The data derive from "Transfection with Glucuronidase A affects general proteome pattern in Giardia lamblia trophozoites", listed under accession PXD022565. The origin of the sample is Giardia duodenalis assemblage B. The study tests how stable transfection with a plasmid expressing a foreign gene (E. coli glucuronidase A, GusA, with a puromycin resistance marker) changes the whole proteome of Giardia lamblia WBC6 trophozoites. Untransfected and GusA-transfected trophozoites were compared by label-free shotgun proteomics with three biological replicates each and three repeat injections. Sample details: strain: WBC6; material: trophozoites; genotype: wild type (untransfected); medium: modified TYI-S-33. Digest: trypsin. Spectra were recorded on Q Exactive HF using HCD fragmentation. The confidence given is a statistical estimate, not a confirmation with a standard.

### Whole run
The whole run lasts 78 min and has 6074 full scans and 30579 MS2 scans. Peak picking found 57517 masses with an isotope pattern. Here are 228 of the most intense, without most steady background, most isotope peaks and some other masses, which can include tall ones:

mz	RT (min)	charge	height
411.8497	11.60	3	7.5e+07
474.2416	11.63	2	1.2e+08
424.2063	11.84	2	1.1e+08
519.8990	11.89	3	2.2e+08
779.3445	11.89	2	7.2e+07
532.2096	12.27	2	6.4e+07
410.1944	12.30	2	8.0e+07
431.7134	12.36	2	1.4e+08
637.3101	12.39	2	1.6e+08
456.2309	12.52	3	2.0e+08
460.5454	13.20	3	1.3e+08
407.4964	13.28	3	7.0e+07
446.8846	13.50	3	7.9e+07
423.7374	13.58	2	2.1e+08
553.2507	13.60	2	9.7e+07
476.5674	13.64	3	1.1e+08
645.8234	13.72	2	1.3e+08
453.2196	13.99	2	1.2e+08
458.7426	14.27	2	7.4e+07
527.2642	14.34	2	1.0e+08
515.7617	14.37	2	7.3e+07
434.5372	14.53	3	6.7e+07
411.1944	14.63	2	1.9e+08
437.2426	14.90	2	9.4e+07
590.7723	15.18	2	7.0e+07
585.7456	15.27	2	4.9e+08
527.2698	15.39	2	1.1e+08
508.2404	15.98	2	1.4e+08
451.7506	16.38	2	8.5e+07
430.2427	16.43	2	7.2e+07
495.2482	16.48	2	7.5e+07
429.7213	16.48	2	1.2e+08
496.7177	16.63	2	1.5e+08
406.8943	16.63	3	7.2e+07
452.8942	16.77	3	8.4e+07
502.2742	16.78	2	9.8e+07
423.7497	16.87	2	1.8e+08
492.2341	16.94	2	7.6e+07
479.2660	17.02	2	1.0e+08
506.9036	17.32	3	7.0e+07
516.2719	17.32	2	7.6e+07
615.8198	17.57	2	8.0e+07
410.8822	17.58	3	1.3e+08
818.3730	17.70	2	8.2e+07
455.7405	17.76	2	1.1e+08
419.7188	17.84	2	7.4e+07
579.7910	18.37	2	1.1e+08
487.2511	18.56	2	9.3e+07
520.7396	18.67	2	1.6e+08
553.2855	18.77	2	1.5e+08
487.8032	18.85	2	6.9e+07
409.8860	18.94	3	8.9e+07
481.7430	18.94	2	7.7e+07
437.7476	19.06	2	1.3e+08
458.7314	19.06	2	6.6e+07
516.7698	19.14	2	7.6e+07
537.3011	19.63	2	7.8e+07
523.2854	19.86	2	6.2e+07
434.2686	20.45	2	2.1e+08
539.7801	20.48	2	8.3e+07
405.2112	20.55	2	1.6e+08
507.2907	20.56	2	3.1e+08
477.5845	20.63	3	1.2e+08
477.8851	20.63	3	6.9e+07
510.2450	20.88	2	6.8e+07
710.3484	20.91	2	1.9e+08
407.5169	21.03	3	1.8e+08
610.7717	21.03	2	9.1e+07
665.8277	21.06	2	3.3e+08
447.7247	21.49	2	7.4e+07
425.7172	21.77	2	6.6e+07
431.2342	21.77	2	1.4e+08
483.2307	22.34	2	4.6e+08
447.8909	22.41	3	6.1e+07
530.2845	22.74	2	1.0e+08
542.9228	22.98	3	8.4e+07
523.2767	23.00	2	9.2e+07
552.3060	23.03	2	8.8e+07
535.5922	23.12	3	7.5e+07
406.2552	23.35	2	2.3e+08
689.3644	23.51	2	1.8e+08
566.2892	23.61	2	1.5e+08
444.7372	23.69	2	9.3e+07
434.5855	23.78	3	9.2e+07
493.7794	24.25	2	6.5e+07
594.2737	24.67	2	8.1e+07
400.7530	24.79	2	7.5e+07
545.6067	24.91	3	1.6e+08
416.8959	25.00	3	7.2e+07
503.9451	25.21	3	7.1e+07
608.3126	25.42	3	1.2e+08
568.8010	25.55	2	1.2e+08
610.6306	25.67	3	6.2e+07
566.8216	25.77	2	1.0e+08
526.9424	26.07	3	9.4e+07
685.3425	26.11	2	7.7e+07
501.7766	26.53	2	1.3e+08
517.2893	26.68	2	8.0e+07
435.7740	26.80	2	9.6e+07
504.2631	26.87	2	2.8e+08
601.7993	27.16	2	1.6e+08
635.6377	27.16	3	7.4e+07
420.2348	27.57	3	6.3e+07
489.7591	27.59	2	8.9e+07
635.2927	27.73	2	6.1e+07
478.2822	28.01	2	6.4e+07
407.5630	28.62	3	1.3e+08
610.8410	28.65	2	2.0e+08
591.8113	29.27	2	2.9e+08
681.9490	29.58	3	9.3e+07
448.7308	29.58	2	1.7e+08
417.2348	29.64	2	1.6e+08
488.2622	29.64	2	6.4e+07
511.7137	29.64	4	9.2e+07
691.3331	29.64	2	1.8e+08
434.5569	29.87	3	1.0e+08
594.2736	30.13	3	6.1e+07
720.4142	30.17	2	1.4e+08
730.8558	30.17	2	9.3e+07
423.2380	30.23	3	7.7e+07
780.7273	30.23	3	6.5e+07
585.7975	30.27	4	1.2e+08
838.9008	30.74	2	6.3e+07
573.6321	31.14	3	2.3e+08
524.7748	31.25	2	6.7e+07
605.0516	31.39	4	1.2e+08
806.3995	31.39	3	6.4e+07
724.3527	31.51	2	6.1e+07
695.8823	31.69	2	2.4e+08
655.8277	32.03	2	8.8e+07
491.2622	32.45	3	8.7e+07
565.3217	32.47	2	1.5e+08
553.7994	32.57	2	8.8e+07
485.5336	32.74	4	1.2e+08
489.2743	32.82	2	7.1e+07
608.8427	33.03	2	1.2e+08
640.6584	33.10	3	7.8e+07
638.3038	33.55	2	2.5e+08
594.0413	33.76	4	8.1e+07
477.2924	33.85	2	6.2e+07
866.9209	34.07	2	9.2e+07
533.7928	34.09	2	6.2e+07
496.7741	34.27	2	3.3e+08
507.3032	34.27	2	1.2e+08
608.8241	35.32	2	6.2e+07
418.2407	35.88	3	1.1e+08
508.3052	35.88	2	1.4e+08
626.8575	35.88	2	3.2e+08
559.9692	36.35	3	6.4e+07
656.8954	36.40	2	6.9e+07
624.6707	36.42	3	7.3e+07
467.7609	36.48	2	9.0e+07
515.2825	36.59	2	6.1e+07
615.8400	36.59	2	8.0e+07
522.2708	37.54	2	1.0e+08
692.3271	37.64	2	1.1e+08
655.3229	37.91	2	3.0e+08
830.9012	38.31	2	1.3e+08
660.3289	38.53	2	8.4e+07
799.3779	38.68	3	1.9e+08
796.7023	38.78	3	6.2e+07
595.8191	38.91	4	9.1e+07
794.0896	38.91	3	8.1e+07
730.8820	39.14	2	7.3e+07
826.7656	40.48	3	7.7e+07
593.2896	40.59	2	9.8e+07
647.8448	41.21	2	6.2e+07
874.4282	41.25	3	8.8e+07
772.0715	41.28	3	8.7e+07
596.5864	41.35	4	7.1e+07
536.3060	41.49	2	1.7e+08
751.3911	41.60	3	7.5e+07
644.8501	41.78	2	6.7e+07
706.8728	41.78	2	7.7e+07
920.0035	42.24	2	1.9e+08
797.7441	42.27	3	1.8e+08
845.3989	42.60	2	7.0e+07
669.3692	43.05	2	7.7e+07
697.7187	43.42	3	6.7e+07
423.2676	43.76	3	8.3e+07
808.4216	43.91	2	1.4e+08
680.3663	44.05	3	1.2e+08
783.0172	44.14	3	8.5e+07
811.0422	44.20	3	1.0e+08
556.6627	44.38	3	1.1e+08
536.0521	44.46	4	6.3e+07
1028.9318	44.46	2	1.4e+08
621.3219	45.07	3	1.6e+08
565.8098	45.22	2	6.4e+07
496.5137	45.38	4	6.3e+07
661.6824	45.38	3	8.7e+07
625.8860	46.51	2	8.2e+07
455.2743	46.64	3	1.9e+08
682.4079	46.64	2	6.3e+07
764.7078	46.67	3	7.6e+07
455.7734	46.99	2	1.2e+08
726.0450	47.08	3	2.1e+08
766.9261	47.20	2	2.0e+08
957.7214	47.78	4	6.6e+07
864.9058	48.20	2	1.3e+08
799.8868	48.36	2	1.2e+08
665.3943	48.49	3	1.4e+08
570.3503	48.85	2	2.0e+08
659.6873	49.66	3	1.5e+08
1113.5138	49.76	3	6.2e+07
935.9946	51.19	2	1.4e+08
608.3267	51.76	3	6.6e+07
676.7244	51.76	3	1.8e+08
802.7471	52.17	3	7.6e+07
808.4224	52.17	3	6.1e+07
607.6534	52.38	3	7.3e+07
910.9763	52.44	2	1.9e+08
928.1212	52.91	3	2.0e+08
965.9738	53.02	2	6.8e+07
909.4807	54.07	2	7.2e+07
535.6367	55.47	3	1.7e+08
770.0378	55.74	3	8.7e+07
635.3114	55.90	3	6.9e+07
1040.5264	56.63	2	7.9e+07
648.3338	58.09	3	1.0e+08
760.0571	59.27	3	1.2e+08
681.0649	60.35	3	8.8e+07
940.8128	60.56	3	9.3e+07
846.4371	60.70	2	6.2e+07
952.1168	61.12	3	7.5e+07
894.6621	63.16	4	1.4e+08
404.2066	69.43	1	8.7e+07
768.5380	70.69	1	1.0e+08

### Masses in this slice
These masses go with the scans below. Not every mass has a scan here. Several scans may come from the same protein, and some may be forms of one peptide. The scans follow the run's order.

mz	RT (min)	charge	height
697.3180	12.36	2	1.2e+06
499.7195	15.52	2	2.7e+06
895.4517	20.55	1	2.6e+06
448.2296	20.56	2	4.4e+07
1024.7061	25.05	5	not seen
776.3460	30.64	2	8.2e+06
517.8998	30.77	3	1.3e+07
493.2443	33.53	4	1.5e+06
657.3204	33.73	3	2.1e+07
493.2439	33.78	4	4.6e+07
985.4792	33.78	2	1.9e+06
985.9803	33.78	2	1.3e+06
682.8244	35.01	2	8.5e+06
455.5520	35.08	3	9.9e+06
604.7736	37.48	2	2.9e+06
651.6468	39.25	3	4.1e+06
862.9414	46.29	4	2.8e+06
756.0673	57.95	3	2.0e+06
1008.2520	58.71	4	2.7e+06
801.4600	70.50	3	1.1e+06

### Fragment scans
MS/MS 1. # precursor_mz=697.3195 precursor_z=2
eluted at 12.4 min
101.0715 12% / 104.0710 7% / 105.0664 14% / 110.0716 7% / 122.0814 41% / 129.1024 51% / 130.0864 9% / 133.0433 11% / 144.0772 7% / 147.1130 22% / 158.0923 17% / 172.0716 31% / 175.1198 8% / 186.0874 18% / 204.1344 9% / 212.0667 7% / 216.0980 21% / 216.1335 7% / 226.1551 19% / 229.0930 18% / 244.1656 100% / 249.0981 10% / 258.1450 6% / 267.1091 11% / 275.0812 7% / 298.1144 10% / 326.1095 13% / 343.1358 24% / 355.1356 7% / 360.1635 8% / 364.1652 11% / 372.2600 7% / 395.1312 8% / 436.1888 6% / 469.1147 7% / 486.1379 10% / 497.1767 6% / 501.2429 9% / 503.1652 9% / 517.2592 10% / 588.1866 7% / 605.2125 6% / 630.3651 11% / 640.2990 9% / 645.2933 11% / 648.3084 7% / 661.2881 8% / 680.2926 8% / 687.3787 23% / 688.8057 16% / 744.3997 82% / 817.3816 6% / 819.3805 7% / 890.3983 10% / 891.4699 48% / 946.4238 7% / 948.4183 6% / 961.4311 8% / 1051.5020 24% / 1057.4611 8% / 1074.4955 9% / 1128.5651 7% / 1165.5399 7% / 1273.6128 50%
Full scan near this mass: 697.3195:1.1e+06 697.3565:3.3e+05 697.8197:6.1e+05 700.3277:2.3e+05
Annotation: {"y1-H2O": 129.1024, "y1-NH3": 130.0864, "imm(C(cam))": 133.0433, "a2": 144.0772, "y1": 147.1130, "b2": 172.0716, "b3-NH3": 212.0667, "int. SK": 216.1335, "y2-H2O": 226.1551, "b3": 229.0930, "y2": 244.1656, "int. NC[Carbamidomethyl]": 275.0812, "b4-NH3": 326.1095, "b4": 343.1358, "y3": 372.2600, "b5-NH3": 486.1379, "b5": 503.1652, "y14++": 640.2990, "y8": 687.3787, "parent-NH3++": 688.8057, "y9": 744.3997, "y10": 891.4699, "y11": 1051.5020, "y12": 1165.5399}
Leading candidate: NGGNC[Carbamidomethyl]FGGGGGSKPK
Probability: 0.99

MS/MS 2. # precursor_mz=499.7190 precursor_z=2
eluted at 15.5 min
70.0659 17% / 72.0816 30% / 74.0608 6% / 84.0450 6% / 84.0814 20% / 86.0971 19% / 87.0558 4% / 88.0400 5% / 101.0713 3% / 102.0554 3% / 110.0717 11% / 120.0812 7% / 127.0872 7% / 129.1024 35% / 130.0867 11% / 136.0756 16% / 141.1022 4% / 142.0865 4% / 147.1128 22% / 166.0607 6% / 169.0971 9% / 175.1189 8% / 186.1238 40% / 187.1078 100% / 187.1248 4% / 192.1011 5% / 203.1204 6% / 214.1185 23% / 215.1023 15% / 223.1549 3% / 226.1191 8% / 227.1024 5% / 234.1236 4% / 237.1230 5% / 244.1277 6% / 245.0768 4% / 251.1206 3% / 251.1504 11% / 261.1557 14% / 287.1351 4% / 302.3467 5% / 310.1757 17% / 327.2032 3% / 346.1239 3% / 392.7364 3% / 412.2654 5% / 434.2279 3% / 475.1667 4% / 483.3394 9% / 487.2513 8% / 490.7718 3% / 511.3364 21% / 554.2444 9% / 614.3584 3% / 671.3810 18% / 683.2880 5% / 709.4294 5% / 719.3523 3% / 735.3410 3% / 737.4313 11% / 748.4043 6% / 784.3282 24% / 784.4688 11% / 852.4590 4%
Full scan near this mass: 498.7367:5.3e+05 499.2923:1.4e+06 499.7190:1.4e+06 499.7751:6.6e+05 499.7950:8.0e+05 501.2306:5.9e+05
Annotation: {"imm(V)": 72.0816, "imm(T)": 74.0608, "imm(E-H2O)": 84.0450, "imm(K-NH3)": 84.0814, "a1": 88.0400, "imm(E)": 102.0554, "y1-H2O": 129.1024, "y1-NH3": 130.0867, "imm(Y)": 136.0756, "y1": 147.1128, "a2": 187.1078, "b2": 215.1023, "y2": 310.1757, "int. TED": 346.1239, "int. TEDE": 475.1667, "y4": 554.2444, "y5": 683.2880, "y6": 784.3282}
Leading candidate: DVTEDEYK
Probability: 0.99

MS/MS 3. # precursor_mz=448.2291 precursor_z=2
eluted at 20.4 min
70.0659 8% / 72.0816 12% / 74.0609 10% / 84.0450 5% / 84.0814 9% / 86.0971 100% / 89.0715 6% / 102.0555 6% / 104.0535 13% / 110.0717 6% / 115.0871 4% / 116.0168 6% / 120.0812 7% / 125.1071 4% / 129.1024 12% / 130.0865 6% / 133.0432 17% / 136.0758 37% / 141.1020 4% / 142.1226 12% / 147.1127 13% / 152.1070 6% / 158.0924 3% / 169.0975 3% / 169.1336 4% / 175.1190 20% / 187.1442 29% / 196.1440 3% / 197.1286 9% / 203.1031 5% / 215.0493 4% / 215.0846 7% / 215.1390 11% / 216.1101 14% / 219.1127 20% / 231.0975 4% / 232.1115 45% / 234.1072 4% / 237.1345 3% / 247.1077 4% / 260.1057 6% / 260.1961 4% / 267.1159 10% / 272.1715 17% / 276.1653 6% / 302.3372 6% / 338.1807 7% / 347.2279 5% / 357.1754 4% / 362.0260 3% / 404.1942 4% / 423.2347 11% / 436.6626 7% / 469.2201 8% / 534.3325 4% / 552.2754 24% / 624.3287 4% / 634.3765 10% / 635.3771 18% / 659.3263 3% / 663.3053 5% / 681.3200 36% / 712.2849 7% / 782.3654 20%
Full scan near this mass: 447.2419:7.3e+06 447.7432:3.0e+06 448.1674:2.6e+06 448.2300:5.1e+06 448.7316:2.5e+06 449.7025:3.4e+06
Annotation: {"imm(T)": 74.0609, "imm(E-H2O)": 84.0450, "imm(L/I)": 86.0971, "imm(E)": 102.0555, "imm(F)": 120.0812, "y1-NH3": 158.0924, "y1": 175.1190, "a2": 187.1442, "b2-H2O": 197.1286, "b2": 215.1390, "y2": 276.1653, "y3": 423.2347, "y4": 552.2754, "y5-H2O": 663.3053, "y5": 681.3200, "y6": 782.3654}
Leading candidate: LTEEFTR
Probability: 0.99

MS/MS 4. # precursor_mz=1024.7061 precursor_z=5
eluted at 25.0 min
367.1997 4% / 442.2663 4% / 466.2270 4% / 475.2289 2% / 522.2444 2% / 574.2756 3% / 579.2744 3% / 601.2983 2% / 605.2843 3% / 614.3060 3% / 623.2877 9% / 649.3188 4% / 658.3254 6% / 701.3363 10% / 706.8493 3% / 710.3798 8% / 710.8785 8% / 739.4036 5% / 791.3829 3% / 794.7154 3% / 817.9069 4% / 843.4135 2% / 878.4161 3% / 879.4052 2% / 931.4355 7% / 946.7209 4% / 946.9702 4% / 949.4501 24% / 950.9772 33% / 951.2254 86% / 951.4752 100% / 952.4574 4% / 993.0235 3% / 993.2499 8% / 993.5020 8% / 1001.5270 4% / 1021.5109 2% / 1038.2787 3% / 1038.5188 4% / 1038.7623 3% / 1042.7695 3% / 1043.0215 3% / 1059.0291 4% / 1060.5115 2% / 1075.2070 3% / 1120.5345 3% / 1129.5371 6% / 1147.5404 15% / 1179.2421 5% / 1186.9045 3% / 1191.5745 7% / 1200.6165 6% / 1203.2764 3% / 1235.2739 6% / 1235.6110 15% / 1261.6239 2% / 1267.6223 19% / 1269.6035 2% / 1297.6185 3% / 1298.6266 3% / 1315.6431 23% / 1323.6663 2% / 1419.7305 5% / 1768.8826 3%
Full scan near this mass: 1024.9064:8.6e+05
Annotation: none made
Leading candidate: no confident match

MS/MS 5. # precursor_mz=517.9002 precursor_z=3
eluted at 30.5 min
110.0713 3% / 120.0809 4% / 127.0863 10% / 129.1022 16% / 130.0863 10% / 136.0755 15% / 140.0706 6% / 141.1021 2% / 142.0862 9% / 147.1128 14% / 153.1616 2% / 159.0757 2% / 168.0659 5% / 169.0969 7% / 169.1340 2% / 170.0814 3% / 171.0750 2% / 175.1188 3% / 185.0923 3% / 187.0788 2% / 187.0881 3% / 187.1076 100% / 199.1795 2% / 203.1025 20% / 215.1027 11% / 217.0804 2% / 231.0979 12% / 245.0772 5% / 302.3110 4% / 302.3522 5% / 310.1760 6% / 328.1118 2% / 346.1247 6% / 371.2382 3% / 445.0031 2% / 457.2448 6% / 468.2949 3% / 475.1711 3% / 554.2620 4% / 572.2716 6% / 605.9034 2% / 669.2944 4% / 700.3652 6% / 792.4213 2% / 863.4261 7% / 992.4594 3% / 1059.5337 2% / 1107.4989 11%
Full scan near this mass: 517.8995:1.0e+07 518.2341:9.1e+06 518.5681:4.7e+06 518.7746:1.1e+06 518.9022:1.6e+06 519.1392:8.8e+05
Against scan 2, the neutral mass is about 553.26 Da heavier. Recurring here: that scan's b2, y1 and y2. Moved by the same mass: that scan's y4 to 1107.4989 (y8 here).
Annotation: {"imm(F)": 120.0809, "y1-H2O": 129.1022, "y1-NH3": 130.0863, "imm(Y)": 136.0755, "y1": 147.1128, "a2": 187.1076, "int. TE-CO": 203.1025, "b2": 215.1027, "int. ED-CO": 217.0804, "int. TE": 231.0979, "int. ED": 245.0772, "y2": 310.1760, "int. TED-H2O": 328.1118, "int. TED": 346.1247, "y3": 457.2448, "y4-H2O": 554.2620, "y4": 572.2716, "y10++": 669.2944, "y5": 700.3652, "y6": 863.4261, "y8": 1107.4989}
Leading candidate: DVTEDEYKDFYK
Probability: 0.99

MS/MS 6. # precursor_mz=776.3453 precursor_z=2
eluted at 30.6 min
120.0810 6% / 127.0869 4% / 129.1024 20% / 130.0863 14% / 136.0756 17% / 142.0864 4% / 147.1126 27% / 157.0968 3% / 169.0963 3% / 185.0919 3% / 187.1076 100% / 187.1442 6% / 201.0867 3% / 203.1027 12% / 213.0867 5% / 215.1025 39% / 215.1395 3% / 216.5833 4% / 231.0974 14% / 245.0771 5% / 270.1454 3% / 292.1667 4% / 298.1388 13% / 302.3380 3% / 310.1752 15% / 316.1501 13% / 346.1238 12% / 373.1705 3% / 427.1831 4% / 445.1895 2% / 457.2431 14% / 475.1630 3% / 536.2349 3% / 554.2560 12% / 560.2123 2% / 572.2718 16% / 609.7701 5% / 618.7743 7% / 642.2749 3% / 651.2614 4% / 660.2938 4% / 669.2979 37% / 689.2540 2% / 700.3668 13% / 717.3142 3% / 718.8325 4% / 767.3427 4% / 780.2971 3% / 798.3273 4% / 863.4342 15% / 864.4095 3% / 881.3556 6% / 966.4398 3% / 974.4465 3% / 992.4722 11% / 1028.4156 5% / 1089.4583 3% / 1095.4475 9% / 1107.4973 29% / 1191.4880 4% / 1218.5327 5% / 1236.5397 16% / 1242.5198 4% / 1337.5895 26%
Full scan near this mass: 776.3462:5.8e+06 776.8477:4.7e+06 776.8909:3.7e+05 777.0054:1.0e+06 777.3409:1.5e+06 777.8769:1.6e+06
The same neutral mass as scan 5, in a different charge state and at about the same time. Shared peaks include that scan's y1, y2, y3, y4, y5, y6, y8 and y10++.
Annotation: {"imm(F)": 120.0810, "y1-H2O": 129.1024, "y1-NH3": 130.0863, "imm(Y)": 136.0756, "y1": 147.1126, "a2": 187.1076, "int. TE-CO": 203.1027, "int. TE-H2O": 213.0867, "b2": 215.1025, "int. TE": 231.0974, "int. ED": 245.0771, "y2-H2O": 292.1667, "b3-H2O": 298.1388, "y2": 310.1752, "b3": 316.1501, "int. TED": 346.1238, "b4-H2O": 427.1831, "b4": 445.1895, "y3": 457.2431, "int. TEDE": 475.1630, "int. DEYK": 536.2349, "y8++": 554.2560, "y4": 572.2718, "y9-H2O++": 609.7701, "y9++": 618.7743, "y10-H2O++": 660.2938, "y10++": 669.2979, "y5": 700.3668, "y11++": 718.8325, "parent-H2O++": 767.3427, "y6": 863.4342, "y7": 992.4722, "b9": 1095.4475, "y8": 1107.4973, "y9-H2O": 1218.5327, "y9": 1236.5397, "b10": 1242.5198, "y10": 1337.5895}
Leading candidate: DVTEDEYKDFYK
Probability: 0.99

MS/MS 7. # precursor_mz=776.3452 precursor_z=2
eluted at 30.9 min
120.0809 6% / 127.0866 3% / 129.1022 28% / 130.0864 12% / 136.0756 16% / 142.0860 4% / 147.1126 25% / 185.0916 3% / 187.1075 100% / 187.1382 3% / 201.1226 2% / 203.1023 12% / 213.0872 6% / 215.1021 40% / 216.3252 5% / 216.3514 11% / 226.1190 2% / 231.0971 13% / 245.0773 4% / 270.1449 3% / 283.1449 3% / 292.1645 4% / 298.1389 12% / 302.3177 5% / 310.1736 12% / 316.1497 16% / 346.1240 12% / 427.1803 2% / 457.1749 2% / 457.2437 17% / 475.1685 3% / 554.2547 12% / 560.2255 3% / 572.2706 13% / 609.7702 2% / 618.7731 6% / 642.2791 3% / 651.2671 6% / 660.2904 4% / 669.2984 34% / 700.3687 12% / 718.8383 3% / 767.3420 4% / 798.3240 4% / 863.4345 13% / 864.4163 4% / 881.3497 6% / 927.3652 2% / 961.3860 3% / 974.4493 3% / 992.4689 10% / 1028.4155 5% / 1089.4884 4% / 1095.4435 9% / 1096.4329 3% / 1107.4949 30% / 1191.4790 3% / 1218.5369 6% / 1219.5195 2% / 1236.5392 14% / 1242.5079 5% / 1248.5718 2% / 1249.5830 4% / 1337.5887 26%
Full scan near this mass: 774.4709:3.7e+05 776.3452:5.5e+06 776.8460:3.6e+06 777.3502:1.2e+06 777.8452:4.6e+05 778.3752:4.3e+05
Same precursor as scan 6 and at about the same time. Shared peaks include that scan's y7, y8, y8++, y9, y9++, y10, y10++ and y11++.
Annotation: {"imm(F)": 120.0809, "y1-H2O": 129.1022, "y1-NH3": 130.0864, "imm(Y)": 136.0756, "y1": 147.1126, "a2": 187.1075, "int. VT": 201.1226, "int. TE-CO": 203.1023, "int. TE-H2O": 213.0872, "b2": 215.1021, "int. TE": 231.0971, "int. ED": 245.0773, "y2-H2O": 292.1645, "b3-H2O": 298.1389, "y2": 310.1736, "b3": 316.1497, "int. TED": 346.1240, "b4-H2O": 427.1803, "y3": 457.2437, "int. TEDE": 475.1685, "y8++": 554.2547, "b5": 560.2255, "y4": 572.2706, "y9-H2O++": 609.7702, "y9++": 618.7731, "y10-H2O++": 660.2904, "y10++": 669.2984, "y5": 700.3687, "y11++": 718.8383, "parent-H2O++": 767.3420, "y6": 863.4345, "y7-H2O": 974.4493, "y7": 992.4689, "y8-H2O": 1089.4884, "b9": 1095.4435, "y8": 1107.4949, "y9-H2O": 1218.5369, "y9-NH3": 1219.5195, "y9": 1236.5392, "b10": 1242.5079, "y10": 1337.5887}
Leading candidate: DVTEDEYKDFYK
Probability: 0.99

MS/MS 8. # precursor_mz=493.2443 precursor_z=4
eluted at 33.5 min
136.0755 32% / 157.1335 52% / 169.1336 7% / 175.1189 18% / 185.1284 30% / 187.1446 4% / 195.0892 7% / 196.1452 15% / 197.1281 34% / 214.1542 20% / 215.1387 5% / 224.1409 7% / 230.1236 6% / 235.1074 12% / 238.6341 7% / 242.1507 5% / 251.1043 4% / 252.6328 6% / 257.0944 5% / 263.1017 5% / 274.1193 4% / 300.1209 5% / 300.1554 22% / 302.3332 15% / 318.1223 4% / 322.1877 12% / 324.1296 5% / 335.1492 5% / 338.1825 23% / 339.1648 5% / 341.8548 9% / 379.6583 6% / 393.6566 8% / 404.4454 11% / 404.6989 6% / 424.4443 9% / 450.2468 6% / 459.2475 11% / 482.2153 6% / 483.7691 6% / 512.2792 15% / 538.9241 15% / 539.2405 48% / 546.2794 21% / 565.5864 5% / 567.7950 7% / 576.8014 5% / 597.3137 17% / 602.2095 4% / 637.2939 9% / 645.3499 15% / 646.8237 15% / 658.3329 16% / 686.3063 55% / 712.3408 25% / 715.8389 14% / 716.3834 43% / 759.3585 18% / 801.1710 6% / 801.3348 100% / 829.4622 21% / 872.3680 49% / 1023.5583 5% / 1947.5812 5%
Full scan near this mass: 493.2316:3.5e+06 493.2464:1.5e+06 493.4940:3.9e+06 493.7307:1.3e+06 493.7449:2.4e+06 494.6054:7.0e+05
Annotation: {"imm(Y)": 136.0755, "int. LA-CO": 157.1335, "y1": 175.1189, "int. LA": 185.1284, "int. GH": 195.0892, "a2": 214.1542, "b2-H2O": 224.1409, "y3++": 230.1236, "b2": 242.1507, "int. PSD": 300.1209, "y2": 322.1877, "int. EGH": 324.1296, "b3-H2O": 338.1825, "b3-NH3": 339.1648, "y9+++": 341.8548, "y14++++": 404.4454, "y14++++ iso1": 404.6989, "y3": 459.2475, "y8++": 483.7691, "y9++": 512.2792, "y14+++": 538.9241, "y4": 546.2794, "y10-H2O++": 567.7950, "y10++": 576.8014, "b6-H2O": 637.2939, "y5": 645.3499, "y11++": 658.3329, "y12++": 715.8389, "y6": 716.3834, "y13++": 759.3585, "b7-NH3": 801.3348, "y7": 829.4622, "y9": 1023.5583}
Leading candidate: QINPSDYEGHLAVSHFR
Probability: 0.99
Likely interfering peptide: LC[Carbamidomethyl]DFGFAR/2 at m/z 493.23, with y4 450.2468, y5 597.3137, y6 712.3408, y7 872.3680

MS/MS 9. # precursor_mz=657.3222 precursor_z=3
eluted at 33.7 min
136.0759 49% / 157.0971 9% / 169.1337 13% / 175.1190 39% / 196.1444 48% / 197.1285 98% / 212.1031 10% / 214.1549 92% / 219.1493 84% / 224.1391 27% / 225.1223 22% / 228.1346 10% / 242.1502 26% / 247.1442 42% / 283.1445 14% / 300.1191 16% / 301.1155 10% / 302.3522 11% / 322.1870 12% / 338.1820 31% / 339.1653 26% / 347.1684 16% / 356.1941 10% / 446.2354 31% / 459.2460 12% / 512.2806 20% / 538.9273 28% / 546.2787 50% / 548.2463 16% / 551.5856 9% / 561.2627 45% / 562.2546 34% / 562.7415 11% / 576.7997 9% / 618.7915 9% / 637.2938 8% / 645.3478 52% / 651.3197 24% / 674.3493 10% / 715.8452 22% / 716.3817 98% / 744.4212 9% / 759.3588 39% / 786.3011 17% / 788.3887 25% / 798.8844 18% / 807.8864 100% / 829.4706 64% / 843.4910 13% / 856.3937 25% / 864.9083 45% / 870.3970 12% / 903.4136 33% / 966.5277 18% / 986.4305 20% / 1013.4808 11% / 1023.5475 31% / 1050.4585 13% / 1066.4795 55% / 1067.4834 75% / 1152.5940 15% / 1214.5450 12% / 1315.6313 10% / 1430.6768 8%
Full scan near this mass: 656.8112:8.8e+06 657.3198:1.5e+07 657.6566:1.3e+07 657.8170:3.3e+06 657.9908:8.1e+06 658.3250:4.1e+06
Same neutral mass as scan 8, at another charge and at about the same time. Recurring here: scan 8's y6, y7, y9, y9++, y10++, y12++, y13++ and y14+++.
Annotation: {"imm(Y)": 136.0759, "y1": 175.1190, "int. NP": 212.1031, "a2": 214.1549, "b2-H2O": 224.1391, "b2-NH3": 225.1223, "int. IN": 228.1346, "b2": 242.1502, "int. PSD": 300.1191, "y2": 322.1870, "b3-H2O": 338.1820, "b3-NH3": 339.1653, "b3": 356.1941, "y3": 459.2460, "y9++": 512.2806, "y14+++": 538.9273, "y4": 546.2787, "b10-NH3++": 562.7415, "y10++": 576.7997, "b11-H2O++": 618.7915, "b6-H2O": 637.2938, "y5": 645.3478, "parent-H2O+++": 651.3197, "y12++": 715.8452, "y6": 716.3817, "y13++": 759.3588, "y14-H2O++": 798.8844, "y14++": 807.8864, "y7": 829.4706, "y15-NH3++": 856.3937, "y15++": 864.9083, "y8": 966.5277, "b9-H2O": 986.4305, "y9": 1023.5475, "y10": 1152.5940, "y12": 1430.6768}
Leading candidate: QINPSDYEGHLAVSHFR
Probability: 0.99
Likely interfering peptide: VFYDNIDVGDR/2 at m/z 656.81, with b2 247.1442, y3 347.1684, y4 446.2354, y5 561.2627, y6 674.3493, y7 788.3887, y8 903.4136, y9 1066.4795

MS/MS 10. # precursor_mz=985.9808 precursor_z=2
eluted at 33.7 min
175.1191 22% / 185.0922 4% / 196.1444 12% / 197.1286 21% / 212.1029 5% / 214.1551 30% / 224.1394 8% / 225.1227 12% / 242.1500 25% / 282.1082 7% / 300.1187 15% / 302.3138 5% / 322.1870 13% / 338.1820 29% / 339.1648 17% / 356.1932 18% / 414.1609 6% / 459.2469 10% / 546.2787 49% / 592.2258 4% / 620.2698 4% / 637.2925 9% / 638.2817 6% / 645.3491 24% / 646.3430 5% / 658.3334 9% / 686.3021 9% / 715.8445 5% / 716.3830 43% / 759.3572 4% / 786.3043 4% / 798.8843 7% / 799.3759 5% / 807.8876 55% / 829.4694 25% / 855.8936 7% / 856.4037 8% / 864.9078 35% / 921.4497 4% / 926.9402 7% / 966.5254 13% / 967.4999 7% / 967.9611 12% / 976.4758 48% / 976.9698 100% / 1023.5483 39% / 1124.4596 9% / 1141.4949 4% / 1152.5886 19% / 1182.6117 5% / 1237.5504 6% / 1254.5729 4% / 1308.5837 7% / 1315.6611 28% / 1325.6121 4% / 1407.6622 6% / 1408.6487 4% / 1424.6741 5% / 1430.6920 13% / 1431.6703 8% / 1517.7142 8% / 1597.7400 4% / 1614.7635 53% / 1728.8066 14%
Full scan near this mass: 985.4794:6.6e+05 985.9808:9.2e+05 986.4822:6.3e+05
Annotation: {"y1": 175.1191, "int. PS": 185.0922, "int. NP": 212.1029, "a2": 214.1551, "b2-H2O": 224.1394, "b2-NH3": 225.1227, "b2": 242.1500, "int. PSD-H2O": 282.1082, "int. PSD": 300.1187, "y2": 322.1870, "b3-H2O": 338.1820, "b3-NH3": 339.1648, "b3": 356.1932, "int. NPSD": 414.1609, "y3": 459.2469, "y4": 546.2787, "int. PSDYE": 592.2258, "b6-H2O": 637.2925, "b6-NH3": 638.2817, "y5": 645.3491, "y11++": 658.3334, "y12++": 715.8445, "y6": 716.3830, "y13++": 759.3572, "y14-H2O++": 798.8843, "y14-NH3++": 799.3759, "y14++": 807.8876, "y7": 829.4694, "y15-NH3++": 856.4037, "y15++": 864.9078, "y16++": 921.4497, "y8": 966.5254, "parent-H2O++": 976.4758, "parent-NH3++": 976.9698, "y9": 1023.5483, "b10-NH3": 1124.4596, "b10": 1141.4949, "y10": 1152.5886, "b11-NH3": 1237.5504, "b11": 1254.5729, "b12-NH3": 1308.5837, "y11": 1315.6611, "b12": 1325.6121, "b13-NH3": 1407.6622, "b13": 1424.6741, "y12": 1430.6920, "y13": 1517.7142, "y14-NH3": 1597.7400, "y14": 1614.7635, "y15": 1728.8066}
Leading candidate: QINPSDYEGHLAVSHFR at M+1
Probability: 0.99

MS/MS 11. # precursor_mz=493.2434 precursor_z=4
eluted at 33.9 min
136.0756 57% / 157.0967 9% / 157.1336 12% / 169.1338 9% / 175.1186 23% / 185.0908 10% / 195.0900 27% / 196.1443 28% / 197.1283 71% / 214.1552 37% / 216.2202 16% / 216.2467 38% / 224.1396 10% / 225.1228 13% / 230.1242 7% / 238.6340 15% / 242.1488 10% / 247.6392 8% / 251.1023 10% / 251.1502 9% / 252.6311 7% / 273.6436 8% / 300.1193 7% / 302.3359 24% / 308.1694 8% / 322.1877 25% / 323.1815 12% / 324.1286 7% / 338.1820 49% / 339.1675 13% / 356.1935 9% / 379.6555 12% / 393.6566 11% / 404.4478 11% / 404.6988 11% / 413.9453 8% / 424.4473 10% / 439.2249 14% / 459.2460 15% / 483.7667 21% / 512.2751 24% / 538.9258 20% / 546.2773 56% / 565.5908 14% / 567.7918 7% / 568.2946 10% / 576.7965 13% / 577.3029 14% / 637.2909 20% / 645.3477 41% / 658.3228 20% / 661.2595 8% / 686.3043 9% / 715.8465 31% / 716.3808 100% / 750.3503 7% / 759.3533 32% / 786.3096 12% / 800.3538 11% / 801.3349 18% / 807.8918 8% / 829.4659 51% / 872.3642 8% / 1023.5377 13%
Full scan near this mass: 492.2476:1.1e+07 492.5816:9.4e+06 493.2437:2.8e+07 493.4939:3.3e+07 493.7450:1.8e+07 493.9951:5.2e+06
Same neutral mass as scan 9, in a different charge state and at about the same time. Shared peaks include that scan's y7, y9, y9++, y10++, y12++, y13++, y14++ and y14+++.
Annotation: {"imm(Y)": 136.0756, "int. PS-CO": 157.0967, "y1": 175.1186, "int. PS": 185.0908, "a2": 214.1552, "b2-H2O": 224.1396, "b2-NH3": 225.1228, "y3++": 230.1242, "b2": 242.1488, "int. HL": 251.1502, "y4++": 273.6436, "int. PSD": 300.1193, "int. GHL": 308.1694, "y2": 322.1877, "y5++": 323.1815, "int. EGH": 324.1286, "b3-H2O": 338.1820, "b3-NH3": 339.1675, "b3": 356.1935, "y14++++": 404.4478, "y14++++ iso1": 404.6988, "y11+++": 439.2249, "y3": 459.2460, "y8++": 483.7667, "y9++": 512.2751, "y14+++": 538.9258, "y4": 546.2773, "y10-H2O++": 567.7918, "y10-NH3++": 568.2946, "y10++": 576.7965, "y10++ iso1": 577.3029, "b6-H2O": 637.2909, "y5": 645.3477, "y11++": 658.3228, "y12++": 715.8465, "y6": 716.3808, "y13-H2O++": 750.3503, "y13++": 759.3533, "b7-H2O": 800.3538, "b7-NH3": 801.3349, "y14++": 807.8918, "y7": 829.4659, "y9": 1023.5377}
Leading candidate: QINPSDYEGHLAVSHFR
Probability: 0.99

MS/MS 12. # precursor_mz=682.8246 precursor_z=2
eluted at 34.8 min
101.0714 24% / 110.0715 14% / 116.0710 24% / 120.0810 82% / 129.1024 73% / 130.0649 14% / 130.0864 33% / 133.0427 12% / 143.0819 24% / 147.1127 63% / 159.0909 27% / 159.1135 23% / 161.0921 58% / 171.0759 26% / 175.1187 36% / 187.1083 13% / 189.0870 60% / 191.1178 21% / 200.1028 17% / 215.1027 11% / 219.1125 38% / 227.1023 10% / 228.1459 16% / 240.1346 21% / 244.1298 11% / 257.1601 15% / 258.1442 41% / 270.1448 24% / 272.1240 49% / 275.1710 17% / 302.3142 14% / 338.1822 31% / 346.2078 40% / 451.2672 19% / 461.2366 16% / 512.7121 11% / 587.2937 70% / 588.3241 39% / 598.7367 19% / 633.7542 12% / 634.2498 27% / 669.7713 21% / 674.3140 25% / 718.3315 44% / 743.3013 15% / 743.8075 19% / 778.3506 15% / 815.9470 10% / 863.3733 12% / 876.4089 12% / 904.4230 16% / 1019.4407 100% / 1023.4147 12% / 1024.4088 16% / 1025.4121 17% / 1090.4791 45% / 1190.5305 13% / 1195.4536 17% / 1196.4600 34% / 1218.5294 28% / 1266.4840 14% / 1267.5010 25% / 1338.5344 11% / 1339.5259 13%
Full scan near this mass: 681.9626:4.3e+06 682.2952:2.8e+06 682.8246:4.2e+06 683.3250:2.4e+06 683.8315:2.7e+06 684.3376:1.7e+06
Annotation: {"imm(Q)": 101.0714, "imm(F)": 120.0810, "y1-H2O": 129.1024, "y1-NH3": 130.0864, "y1": 147.1127, "imm(W)": 159.0909, "int. AQ": 200.1028, "b2": 228.1459, "y2-H2O": 257.1601, "y2-NH3": 258.1442, "y2": 275.1710, "y3": 346.2078, "y4": 461.2366, "b5": 587.2937, "parent-NH3++": 674.3140, "b6": 718.3315, "y6": 778.3506, "b7": 904.4230, "b8": 1019.4407, "y8-NH3": 1023.4147, "b9": 1090.4791, "y10-H2O": 1190.5305, "b10": 1218.5294}
Leading candidate: RAPFDMWDAQK
Probability: 0.99

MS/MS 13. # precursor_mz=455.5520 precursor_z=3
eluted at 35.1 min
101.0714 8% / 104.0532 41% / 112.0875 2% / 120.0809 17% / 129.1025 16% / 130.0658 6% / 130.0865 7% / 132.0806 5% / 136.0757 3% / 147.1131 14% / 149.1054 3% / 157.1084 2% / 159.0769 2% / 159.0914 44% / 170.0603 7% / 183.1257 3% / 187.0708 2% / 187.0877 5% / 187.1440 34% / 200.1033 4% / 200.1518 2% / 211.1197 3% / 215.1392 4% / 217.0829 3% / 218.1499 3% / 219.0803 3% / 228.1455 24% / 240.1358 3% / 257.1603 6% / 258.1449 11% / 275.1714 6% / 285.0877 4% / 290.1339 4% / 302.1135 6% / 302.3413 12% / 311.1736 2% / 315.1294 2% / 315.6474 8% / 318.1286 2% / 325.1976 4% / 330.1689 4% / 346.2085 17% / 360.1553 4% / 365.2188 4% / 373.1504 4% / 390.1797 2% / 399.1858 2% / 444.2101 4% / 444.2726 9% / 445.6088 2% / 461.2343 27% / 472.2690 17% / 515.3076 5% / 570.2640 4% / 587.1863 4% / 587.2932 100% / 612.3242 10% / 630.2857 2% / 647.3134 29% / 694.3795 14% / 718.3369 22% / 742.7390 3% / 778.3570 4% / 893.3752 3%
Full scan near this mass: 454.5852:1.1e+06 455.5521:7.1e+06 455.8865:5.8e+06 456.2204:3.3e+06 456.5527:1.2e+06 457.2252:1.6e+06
Same neutral mass as scan 12, in a different charge state and at about the same time. The peaks in common include scan 12's b2, b5, b6, y1, y2, y3, y4 and y6.
Annotation: {"imm(Q)": 101.0714, "imm(M)": 104.0532, "imm(R-NH3)": 112.0875, "imm(F)": 120.0809, "y1-H2O": 129.1025, "y1-NH3": 130.0865, "y1": 147.1131, "int. DA-CO": 159.0769, "imm(W)": 159.0914, "int. DA": 187.0708, "int. AQ": 200.1033, "a2": 200.1518, "b2-NH3": 211.1197, "b2": 228.1455, "y2-H2O": 257.1603, "y2-NH3": 258.1449, "y2": 275.1714, "int. MW-CO": 290.1339, "int. WD": 302.1135, "int. DAQ": 315.1294, "y5-NH3++": 315.6474, "int. MW": 318.1286, "b3": 325.1976, "y3": 346.2085, "int. PFD": 360.1553, "int. WDA": 373.1504, "y4-NH3": 444.2101, "a4": 444.2726, "y4": 461.2343, "b4": 472.2690, "b5-NH3": 570.2640, "b5": 587.2932, "y5-NH3": 630.2857, "y5": 647.3134, "b6": 718.3369, "y6": 778.3570, "y7": 893.3752}
Leading candidate: RAPFDMWDAQK
Probability: 0.99

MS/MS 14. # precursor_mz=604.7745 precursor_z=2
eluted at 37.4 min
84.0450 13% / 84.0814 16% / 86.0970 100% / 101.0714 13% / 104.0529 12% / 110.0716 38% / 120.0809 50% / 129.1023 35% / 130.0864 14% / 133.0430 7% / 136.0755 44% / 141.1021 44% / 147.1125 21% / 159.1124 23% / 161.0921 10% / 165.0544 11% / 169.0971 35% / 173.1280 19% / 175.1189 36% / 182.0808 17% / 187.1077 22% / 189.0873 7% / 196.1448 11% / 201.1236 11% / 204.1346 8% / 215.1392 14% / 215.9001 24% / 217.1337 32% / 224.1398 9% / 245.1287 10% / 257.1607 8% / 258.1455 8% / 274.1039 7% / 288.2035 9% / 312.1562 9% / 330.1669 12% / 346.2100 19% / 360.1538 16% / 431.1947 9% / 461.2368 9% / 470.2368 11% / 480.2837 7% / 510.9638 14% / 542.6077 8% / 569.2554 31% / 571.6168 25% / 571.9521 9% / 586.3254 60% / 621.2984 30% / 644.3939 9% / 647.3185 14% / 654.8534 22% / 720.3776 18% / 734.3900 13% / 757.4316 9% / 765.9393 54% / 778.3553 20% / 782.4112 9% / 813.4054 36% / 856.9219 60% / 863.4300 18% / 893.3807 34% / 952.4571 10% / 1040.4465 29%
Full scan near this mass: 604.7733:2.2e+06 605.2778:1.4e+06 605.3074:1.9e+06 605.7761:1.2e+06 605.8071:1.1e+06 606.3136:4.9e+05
Relative to scan 13, the neutral mass is about 156.10 Da lighter. Shared peaks include scan 13's y1, y3, y4, y5, y6 and y7. Moved by the same mass: that scan's b3 to 169.0971 (b2 here), b5 to 431.1947 (b4 here).
Annotation: {"imm(Q-NH3)": 84.0450, "imm(K-NH3)": 84.0814, "imm(Q)": 101.0714, "imm(M)": 104.0529, "imm(F)": 120.0809, "y1-H2O": 129.1023, "y1-NH3": 130.0864, "a2": 141.1021, "y1": 147.1125, "b2": 169.0971, "y2-H2O": 257.1607, "y2-NH3": 258.1455, "y3": 346.2100, "int. PFD": 360.1538, "b4": 431.1947, "y4": 461.2368, "y9++": 569.2554, "y5": 647.3185, "y6": 778.3553, "y7": 893.3807, "y8": 1040.4465}
Leading candidate: APFDMWDAQK
Probability: 0.99

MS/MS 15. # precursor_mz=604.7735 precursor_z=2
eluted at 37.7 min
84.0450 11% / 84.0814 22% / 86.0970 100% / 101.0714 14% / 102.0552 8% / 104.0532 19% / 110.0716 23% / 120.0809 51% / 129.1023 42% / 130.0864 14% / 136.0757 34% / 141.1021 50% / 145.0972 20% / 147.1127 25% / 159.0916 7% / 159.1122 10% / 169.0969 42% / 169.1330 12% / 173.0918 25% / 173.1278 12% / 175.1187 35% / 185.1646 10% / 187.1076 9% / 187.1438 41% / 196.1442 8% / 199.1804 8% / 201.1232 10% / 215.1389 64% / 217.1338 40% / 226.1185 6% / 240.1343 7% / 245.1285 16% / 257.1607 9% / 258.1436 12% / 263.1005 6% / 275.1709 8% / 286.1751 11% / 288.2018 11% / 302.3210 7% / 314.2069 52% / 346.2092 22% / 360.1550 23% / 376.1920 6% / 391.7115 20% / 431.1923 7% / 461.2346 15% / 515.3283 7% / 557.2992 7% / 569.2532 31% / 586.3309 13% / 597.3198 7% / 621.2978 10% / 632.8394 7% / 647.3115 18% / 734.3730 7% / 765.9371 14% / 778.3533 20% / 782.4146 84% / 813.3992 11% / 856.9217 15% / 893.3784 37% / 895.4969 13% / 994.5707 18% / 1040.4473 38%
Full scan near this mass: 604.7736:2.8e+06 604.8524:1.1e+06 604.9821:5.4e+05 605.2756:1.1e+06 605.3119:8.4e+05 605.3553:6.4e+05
Same precursor as scan 14 and at about the same time. Shared peaks include scan 14's y1, y3, y4, y5, y6, y7, y8 and y9++.
Annotation: {"imm(Q-NH3)": 84.0450, "imm(K-NH3)": 84.0814, "imm(Q)": 101.0714, "imm(M)": 104.0532, "imm(F)": 120.0809, "y1-H2O": 129.1023, "y1-NH3": 130.0864, "a2": 141.1021, "y1": 147.1127, "imm(W)": 159.0916, "b2": 169.0969, "y2-H2O": 257.1607, "y2-NH3": 258.1436, "y2": 275.1709, "y3": 346.2092, "int. PFD": 360.1550, "b4": 431.1923, "y4": 461.2346, "y9++": 569.2532, "y5": 647.3115, "y6": 778.3533, "y7": 893.3784, "y8": 1040.4473}
Leading candidate: APFDMWDAQK
Probability: 0.99

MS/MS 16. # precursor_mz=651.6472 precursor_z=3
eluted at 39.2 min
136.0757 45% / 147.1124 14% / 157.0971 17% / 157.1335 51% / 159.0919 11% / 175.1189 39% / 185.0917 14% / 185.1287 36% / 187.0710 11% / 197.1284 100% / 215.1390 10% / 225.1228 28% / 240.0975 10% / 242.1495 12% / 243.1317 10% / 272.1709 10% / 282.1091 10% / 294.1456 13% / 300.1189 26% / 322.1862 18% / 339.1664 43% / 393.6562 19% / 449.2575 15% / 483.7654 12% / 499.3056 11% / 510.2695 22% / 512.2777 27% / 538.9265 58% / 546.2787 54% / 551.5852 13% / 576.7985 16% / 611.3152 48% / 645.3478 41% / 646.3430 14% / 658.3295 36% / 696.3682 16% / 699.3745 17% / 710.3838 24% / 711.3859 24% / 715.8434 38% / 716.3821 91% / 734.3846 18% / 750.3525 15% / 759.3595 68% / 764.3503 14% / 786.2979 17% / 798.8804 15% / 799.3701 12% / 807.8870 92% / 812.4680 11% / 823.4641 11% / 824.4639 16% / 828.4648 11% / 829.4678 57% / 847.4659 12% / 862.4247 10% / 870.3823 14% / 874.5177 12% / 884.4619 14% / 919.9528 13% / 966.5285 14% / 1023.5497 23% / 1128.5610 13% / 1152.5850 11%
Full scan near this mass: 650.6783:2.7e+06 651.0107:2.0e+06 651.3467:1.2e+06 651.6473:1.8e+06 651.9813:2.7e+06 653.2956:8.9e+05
Against scan 11, the neutral mass is about 17.02 Da lighter. Recurring here: scan 11's y9, y9++, y10++, y11++, y12++, y13++, y14++ and y14+++. Moved by the same mass: scan 11's b2 to 225.1228, b3 to 339.1664.
Annotation: {"imm(Y)": 136.0757, "int. PS-CO": 157.0971, "y1": 175.1189, "int. PS": 185.0917, "int. EG": 187.0710, "a2": 197.1284, "b2": 225.1228, "int. PSD-H2O": 282.1091, "int. PSD": 300.1189, "y2": 322.1862, "b3": 339.1664, "y8++": 483.7654, "y9++": 512.2777, "y14+++": 538.9265, "y4": 546.2787, "y10++": 576.7985, "y5": 645.3478, "y11++": 658.3295, "y12++": 715.8434, "y6": 716.3821, "y13-H2O++": 750.3525, "y13++": 759.3595, "y14-H2O++": 798.8804, "y14-NH3++": 799.3701, "y14++": 807.8870, "y7": 829.4678, "y8": 966.5285, "y9": 1023.5497, "y10": 1152.5850}
Leading candidate: [Gln->pyro-Glu]-QINPSDYEGHLAVSHFR
Probability: 0.99
Likely interfering peptide: AILEAKNEEELVTFTSR/3 at m/z 650.68, with b2 185.1287, y4 510.2695, y5 611.3152, y6 710.3838, y7 823.4641

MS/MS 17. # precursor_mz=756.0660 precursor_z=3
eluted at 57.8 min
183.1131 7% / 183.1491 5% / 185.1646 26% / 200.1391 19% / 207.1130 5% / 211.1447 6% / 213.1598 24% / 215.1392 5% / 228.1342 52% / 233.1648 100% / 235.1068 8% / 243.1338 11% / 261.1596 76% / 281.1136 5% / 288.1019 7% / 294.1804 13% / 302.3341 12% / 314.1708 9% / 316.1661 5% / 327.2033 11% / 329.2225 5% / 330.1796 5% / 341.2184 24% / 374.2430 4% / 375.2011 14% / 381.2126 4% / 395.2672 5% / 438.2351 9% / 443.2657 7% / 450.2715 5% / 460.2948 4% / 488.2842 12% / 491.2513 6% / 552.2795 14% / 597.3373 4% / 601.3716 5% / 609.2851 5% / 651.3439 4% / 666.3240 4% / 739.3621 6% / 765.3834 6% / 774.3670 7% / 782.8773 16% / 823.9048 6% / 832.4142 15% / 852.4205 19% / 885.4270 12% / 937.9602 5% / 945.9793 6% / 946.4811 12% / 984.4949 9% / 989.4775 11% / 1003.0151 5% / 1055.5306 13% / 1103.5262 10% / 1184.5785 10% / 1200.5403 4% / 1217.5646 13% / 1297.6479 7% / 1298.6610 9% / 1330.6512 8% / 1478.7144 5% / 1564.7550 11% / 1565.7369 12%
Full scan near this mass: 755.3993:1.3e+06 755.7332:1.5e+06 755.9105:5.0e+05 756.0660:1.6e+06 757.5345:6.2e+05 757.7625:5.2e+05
Annotation: {"a2": 233.1648, "b2": 261.1596, "int. VDV": 314.1708, "int. PAF": 316.1661, "y9-H2O++": 552.2795, "y13-NH3++": 774.3670, "y13++": 782.8773, "y9-H2O": 1103.5262, "y13": 1564.7550}
Leading candidate: LFVDVKPAFQALC[Carbamidomethyl]FSDRPR
Probability: 0.40
Other possibilities: another sequence or form (prob. 0.60)

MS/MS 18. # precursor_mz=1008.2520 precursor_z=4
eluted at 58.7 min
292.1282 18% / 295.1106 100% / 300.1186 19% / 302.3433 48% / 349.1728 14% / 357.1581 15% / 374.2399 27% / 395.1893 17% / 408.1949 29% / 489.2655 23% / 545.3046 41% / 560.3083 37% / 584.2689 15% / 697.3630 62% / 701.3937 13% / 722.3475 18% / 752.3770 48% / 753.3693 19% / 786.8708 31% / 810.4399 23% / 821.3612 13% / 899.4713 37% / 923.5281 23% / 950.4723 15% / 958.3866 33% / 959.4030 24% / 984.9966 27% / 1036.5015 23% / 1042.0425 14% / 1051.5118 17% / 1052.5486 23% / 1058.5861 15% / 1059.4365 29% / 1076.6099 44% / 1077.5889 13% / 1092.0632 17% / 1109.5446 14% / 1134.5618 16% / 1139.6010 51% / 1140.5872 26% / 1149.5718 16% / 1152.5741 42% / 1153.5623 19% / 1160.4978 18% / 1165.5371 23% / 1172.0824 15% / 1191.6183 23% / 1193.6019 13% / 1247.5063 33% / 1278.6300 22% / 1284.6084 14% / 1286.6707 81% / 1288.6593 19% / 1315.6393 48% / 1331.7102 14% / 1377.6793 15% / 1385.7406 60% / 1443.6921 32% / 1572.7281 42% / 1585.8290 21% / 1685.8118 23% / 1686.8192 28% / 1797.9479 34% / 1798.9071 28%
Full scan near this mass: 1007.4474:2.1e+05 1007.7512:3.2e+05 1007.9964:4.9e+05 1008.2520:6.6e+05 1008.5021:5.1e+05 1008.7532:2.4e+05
Annotation: {"int. YQ": 292.1282, "b2": 295.1106, "int. PDS": 300.1186, "y3": 374.2399, "b3": 408.1949, "y4": 489.2655, "y5": 560.3083, "y6": 697.3630, "b12++": 722.3475, "b6": 752.3770, "b13++": 786.8708, "y7": 810.4399, "y16++": 899.4713, "y8": 923.5281, "b8": 950.4723, "y18++": 984.9966, "b9": 1051.5118, "y20++": 1092.0632, "b10-H2O": 1134.5618, "y10": 1139.6010, "b10": 1152.5741, "y21++": 1172.0824, "y11": 1286.6707, "b11": 1315.6393, "y12": 1385.7406, "b12": 1443.6921, "b13": 1572.7281, "y14": 1585.8290, "b14": 1685.8118, "b14 iso1": 1686.8192, "y16": 1797.9479}
Leading candidate: MYITSRPTTTYQELC[Carbamidomethyl]TIGNPDSIVFSELLHADLNK at M+2
Probability: 0.99

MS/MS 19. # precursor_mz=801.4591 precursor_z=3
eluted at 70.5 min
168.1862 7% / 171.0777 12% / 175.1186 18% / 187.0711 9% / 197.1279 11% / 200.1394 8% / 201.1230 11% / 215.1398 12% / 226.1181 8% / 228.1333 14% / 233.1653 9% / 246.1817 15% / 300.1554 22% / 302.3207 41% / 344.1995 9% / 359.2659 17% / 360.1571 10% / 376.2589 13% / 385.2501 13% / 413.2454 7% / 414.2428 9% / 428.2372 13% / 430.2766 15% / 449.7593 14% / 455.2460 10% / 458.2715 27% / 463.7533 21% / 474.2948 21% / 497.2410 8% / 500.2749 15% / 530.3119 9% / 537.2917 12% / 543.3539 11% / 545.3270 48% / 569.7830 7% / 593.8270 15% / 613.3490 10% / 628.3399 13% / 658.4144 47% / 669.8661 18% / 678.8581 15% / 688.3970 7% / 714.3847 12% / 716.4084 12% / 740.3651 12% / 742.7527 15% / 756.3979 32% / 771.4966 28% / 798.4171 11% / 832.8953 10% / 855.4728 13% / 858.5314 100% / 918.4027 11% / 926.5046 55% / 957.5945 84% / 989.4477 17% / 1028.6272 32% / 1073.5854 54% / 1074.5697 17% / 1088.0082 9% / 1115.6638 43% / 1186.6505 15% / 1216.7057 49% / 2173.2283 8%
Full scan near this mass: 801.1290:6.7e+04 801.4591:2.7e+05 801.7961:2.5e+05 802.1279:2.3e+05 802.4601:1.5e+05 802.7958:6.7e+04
Annotation: {"int. AD": 187.0711, "int. LT-H2O": 197.1279, "int. QV-CO": 200.1394, "int. IS": 201.1230, "int. LT": 215.1398, "b2-NH3": 226.1181, "int. QV": 228.1333, "y2": 246.1817, "int. LAD": 300.1554, "y3": 359.2659, "b4": 413.2454, "b9++": 428.2372, "b10-NH3++": 455.2460, "b10++": 463.7533, "y4": 474.2948, "b5": 500.2749, "b11++": 537.2917, "y5": 545.3270, "b12++": 593.8270, "b7": 628.3399, "y6": 658.4144, "b14-H2O++": 678.8581, "b15-H2O++": 714.3847, "b8": 756.3979, "y7": 771.4966, "b9": 855.4728, "y8": 858.5314, "b10": 926.5046, "y9": 957.5945, "y10": 1028.6272, "b11": 1073.5854, "y11": 1115.6638, "b12": 1186.6505, "y12": 1216.7057}
Leading candidate: KNGISGAQVAFLTSAVSILADIVK
Probability: 0.99

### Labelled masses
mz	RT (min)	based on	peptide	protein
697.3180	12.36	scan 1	NGGNC[Carbamidomethyl]FGGGGGSKPK	-
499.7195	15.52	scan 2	DVTEDEYK	Heat shock protein HSP 90-alpha (A0A132NNY9)
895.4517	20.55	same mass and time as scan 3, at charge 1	LTEEFTR	-
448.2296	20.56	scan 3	LTEEFTR	-
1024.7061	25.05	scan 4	unassigned	-
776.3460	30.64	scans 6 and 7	DVTEDEYKDFYK	Heat shock protein HSP 90-alpha (A0A132NNY9)
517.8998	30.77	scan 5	DVTEDEYKDFYK	Heat shock protein HSP 90-alpha (A0A132NNY9)
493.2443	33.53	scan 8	QINPSDYEGHLAVSHFR	Heat shock protein HSP 90-alpha (A0A132NNY9)
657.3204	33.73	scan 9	QINPSDYEGHLAVSHFR	Heat shock protein HSP 90-alpha (A0A132NNY9)
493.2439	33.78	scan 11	QINPSDYEGHLAVSHFR	Heat shock protein HSP 90-alpha (A0A132NNY9)
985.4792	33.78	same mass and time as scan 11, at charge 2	QINPSDYEGHLAVSHFR	Heat shock protein HSP 90-alpha (A0A132NNY9)
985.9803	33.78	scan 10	QINPSDYEGHLAVSHFR at M+1	Heat shock protein HSP 90-alpha (A0A132NNY9)
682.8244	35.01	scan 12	RAPFDMWDAQK	Heat shock protein HSP 90-alpha (A0A132NNY9)
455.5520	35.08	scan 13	RAPFDMWDAQK	Heat shock protein HSP 90-alpha (A0A132NNY9)
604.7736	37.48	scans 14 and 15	APFDMWDAQK	Heat shock protein HSP 90-alpha (A0A132NNY9)
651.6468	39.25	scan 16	[Gln->pyro-Glu]-QINPSDYEGHLAVSHFR	Heat shock protein HSP 90-alpha (A0A132NNY9)
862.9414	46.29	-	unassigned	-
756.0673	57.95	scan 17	LFVDVKPAFQALC[Carbamidomethyl]FSDRPR (only a guess)	-
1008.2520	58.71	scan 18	MYITSRPTTTYQELC[Carbamidomethyl]TIGNPDSIVFSELLHADLNK at M+2	-
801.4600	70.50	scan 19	KNGISGAQVAFLTSAVSILADIVK	-

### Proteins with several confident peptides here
- Scans 2, 5, 6, 7, 8, 9, 10, 11, 12, 13, 14, 15 and 16: 5 peptides of Heat shock protein HSP 90-alpha (QR46_4218, A0A132NNY9). These scans cover residues 281-309 and 325-335 of its 372 residues.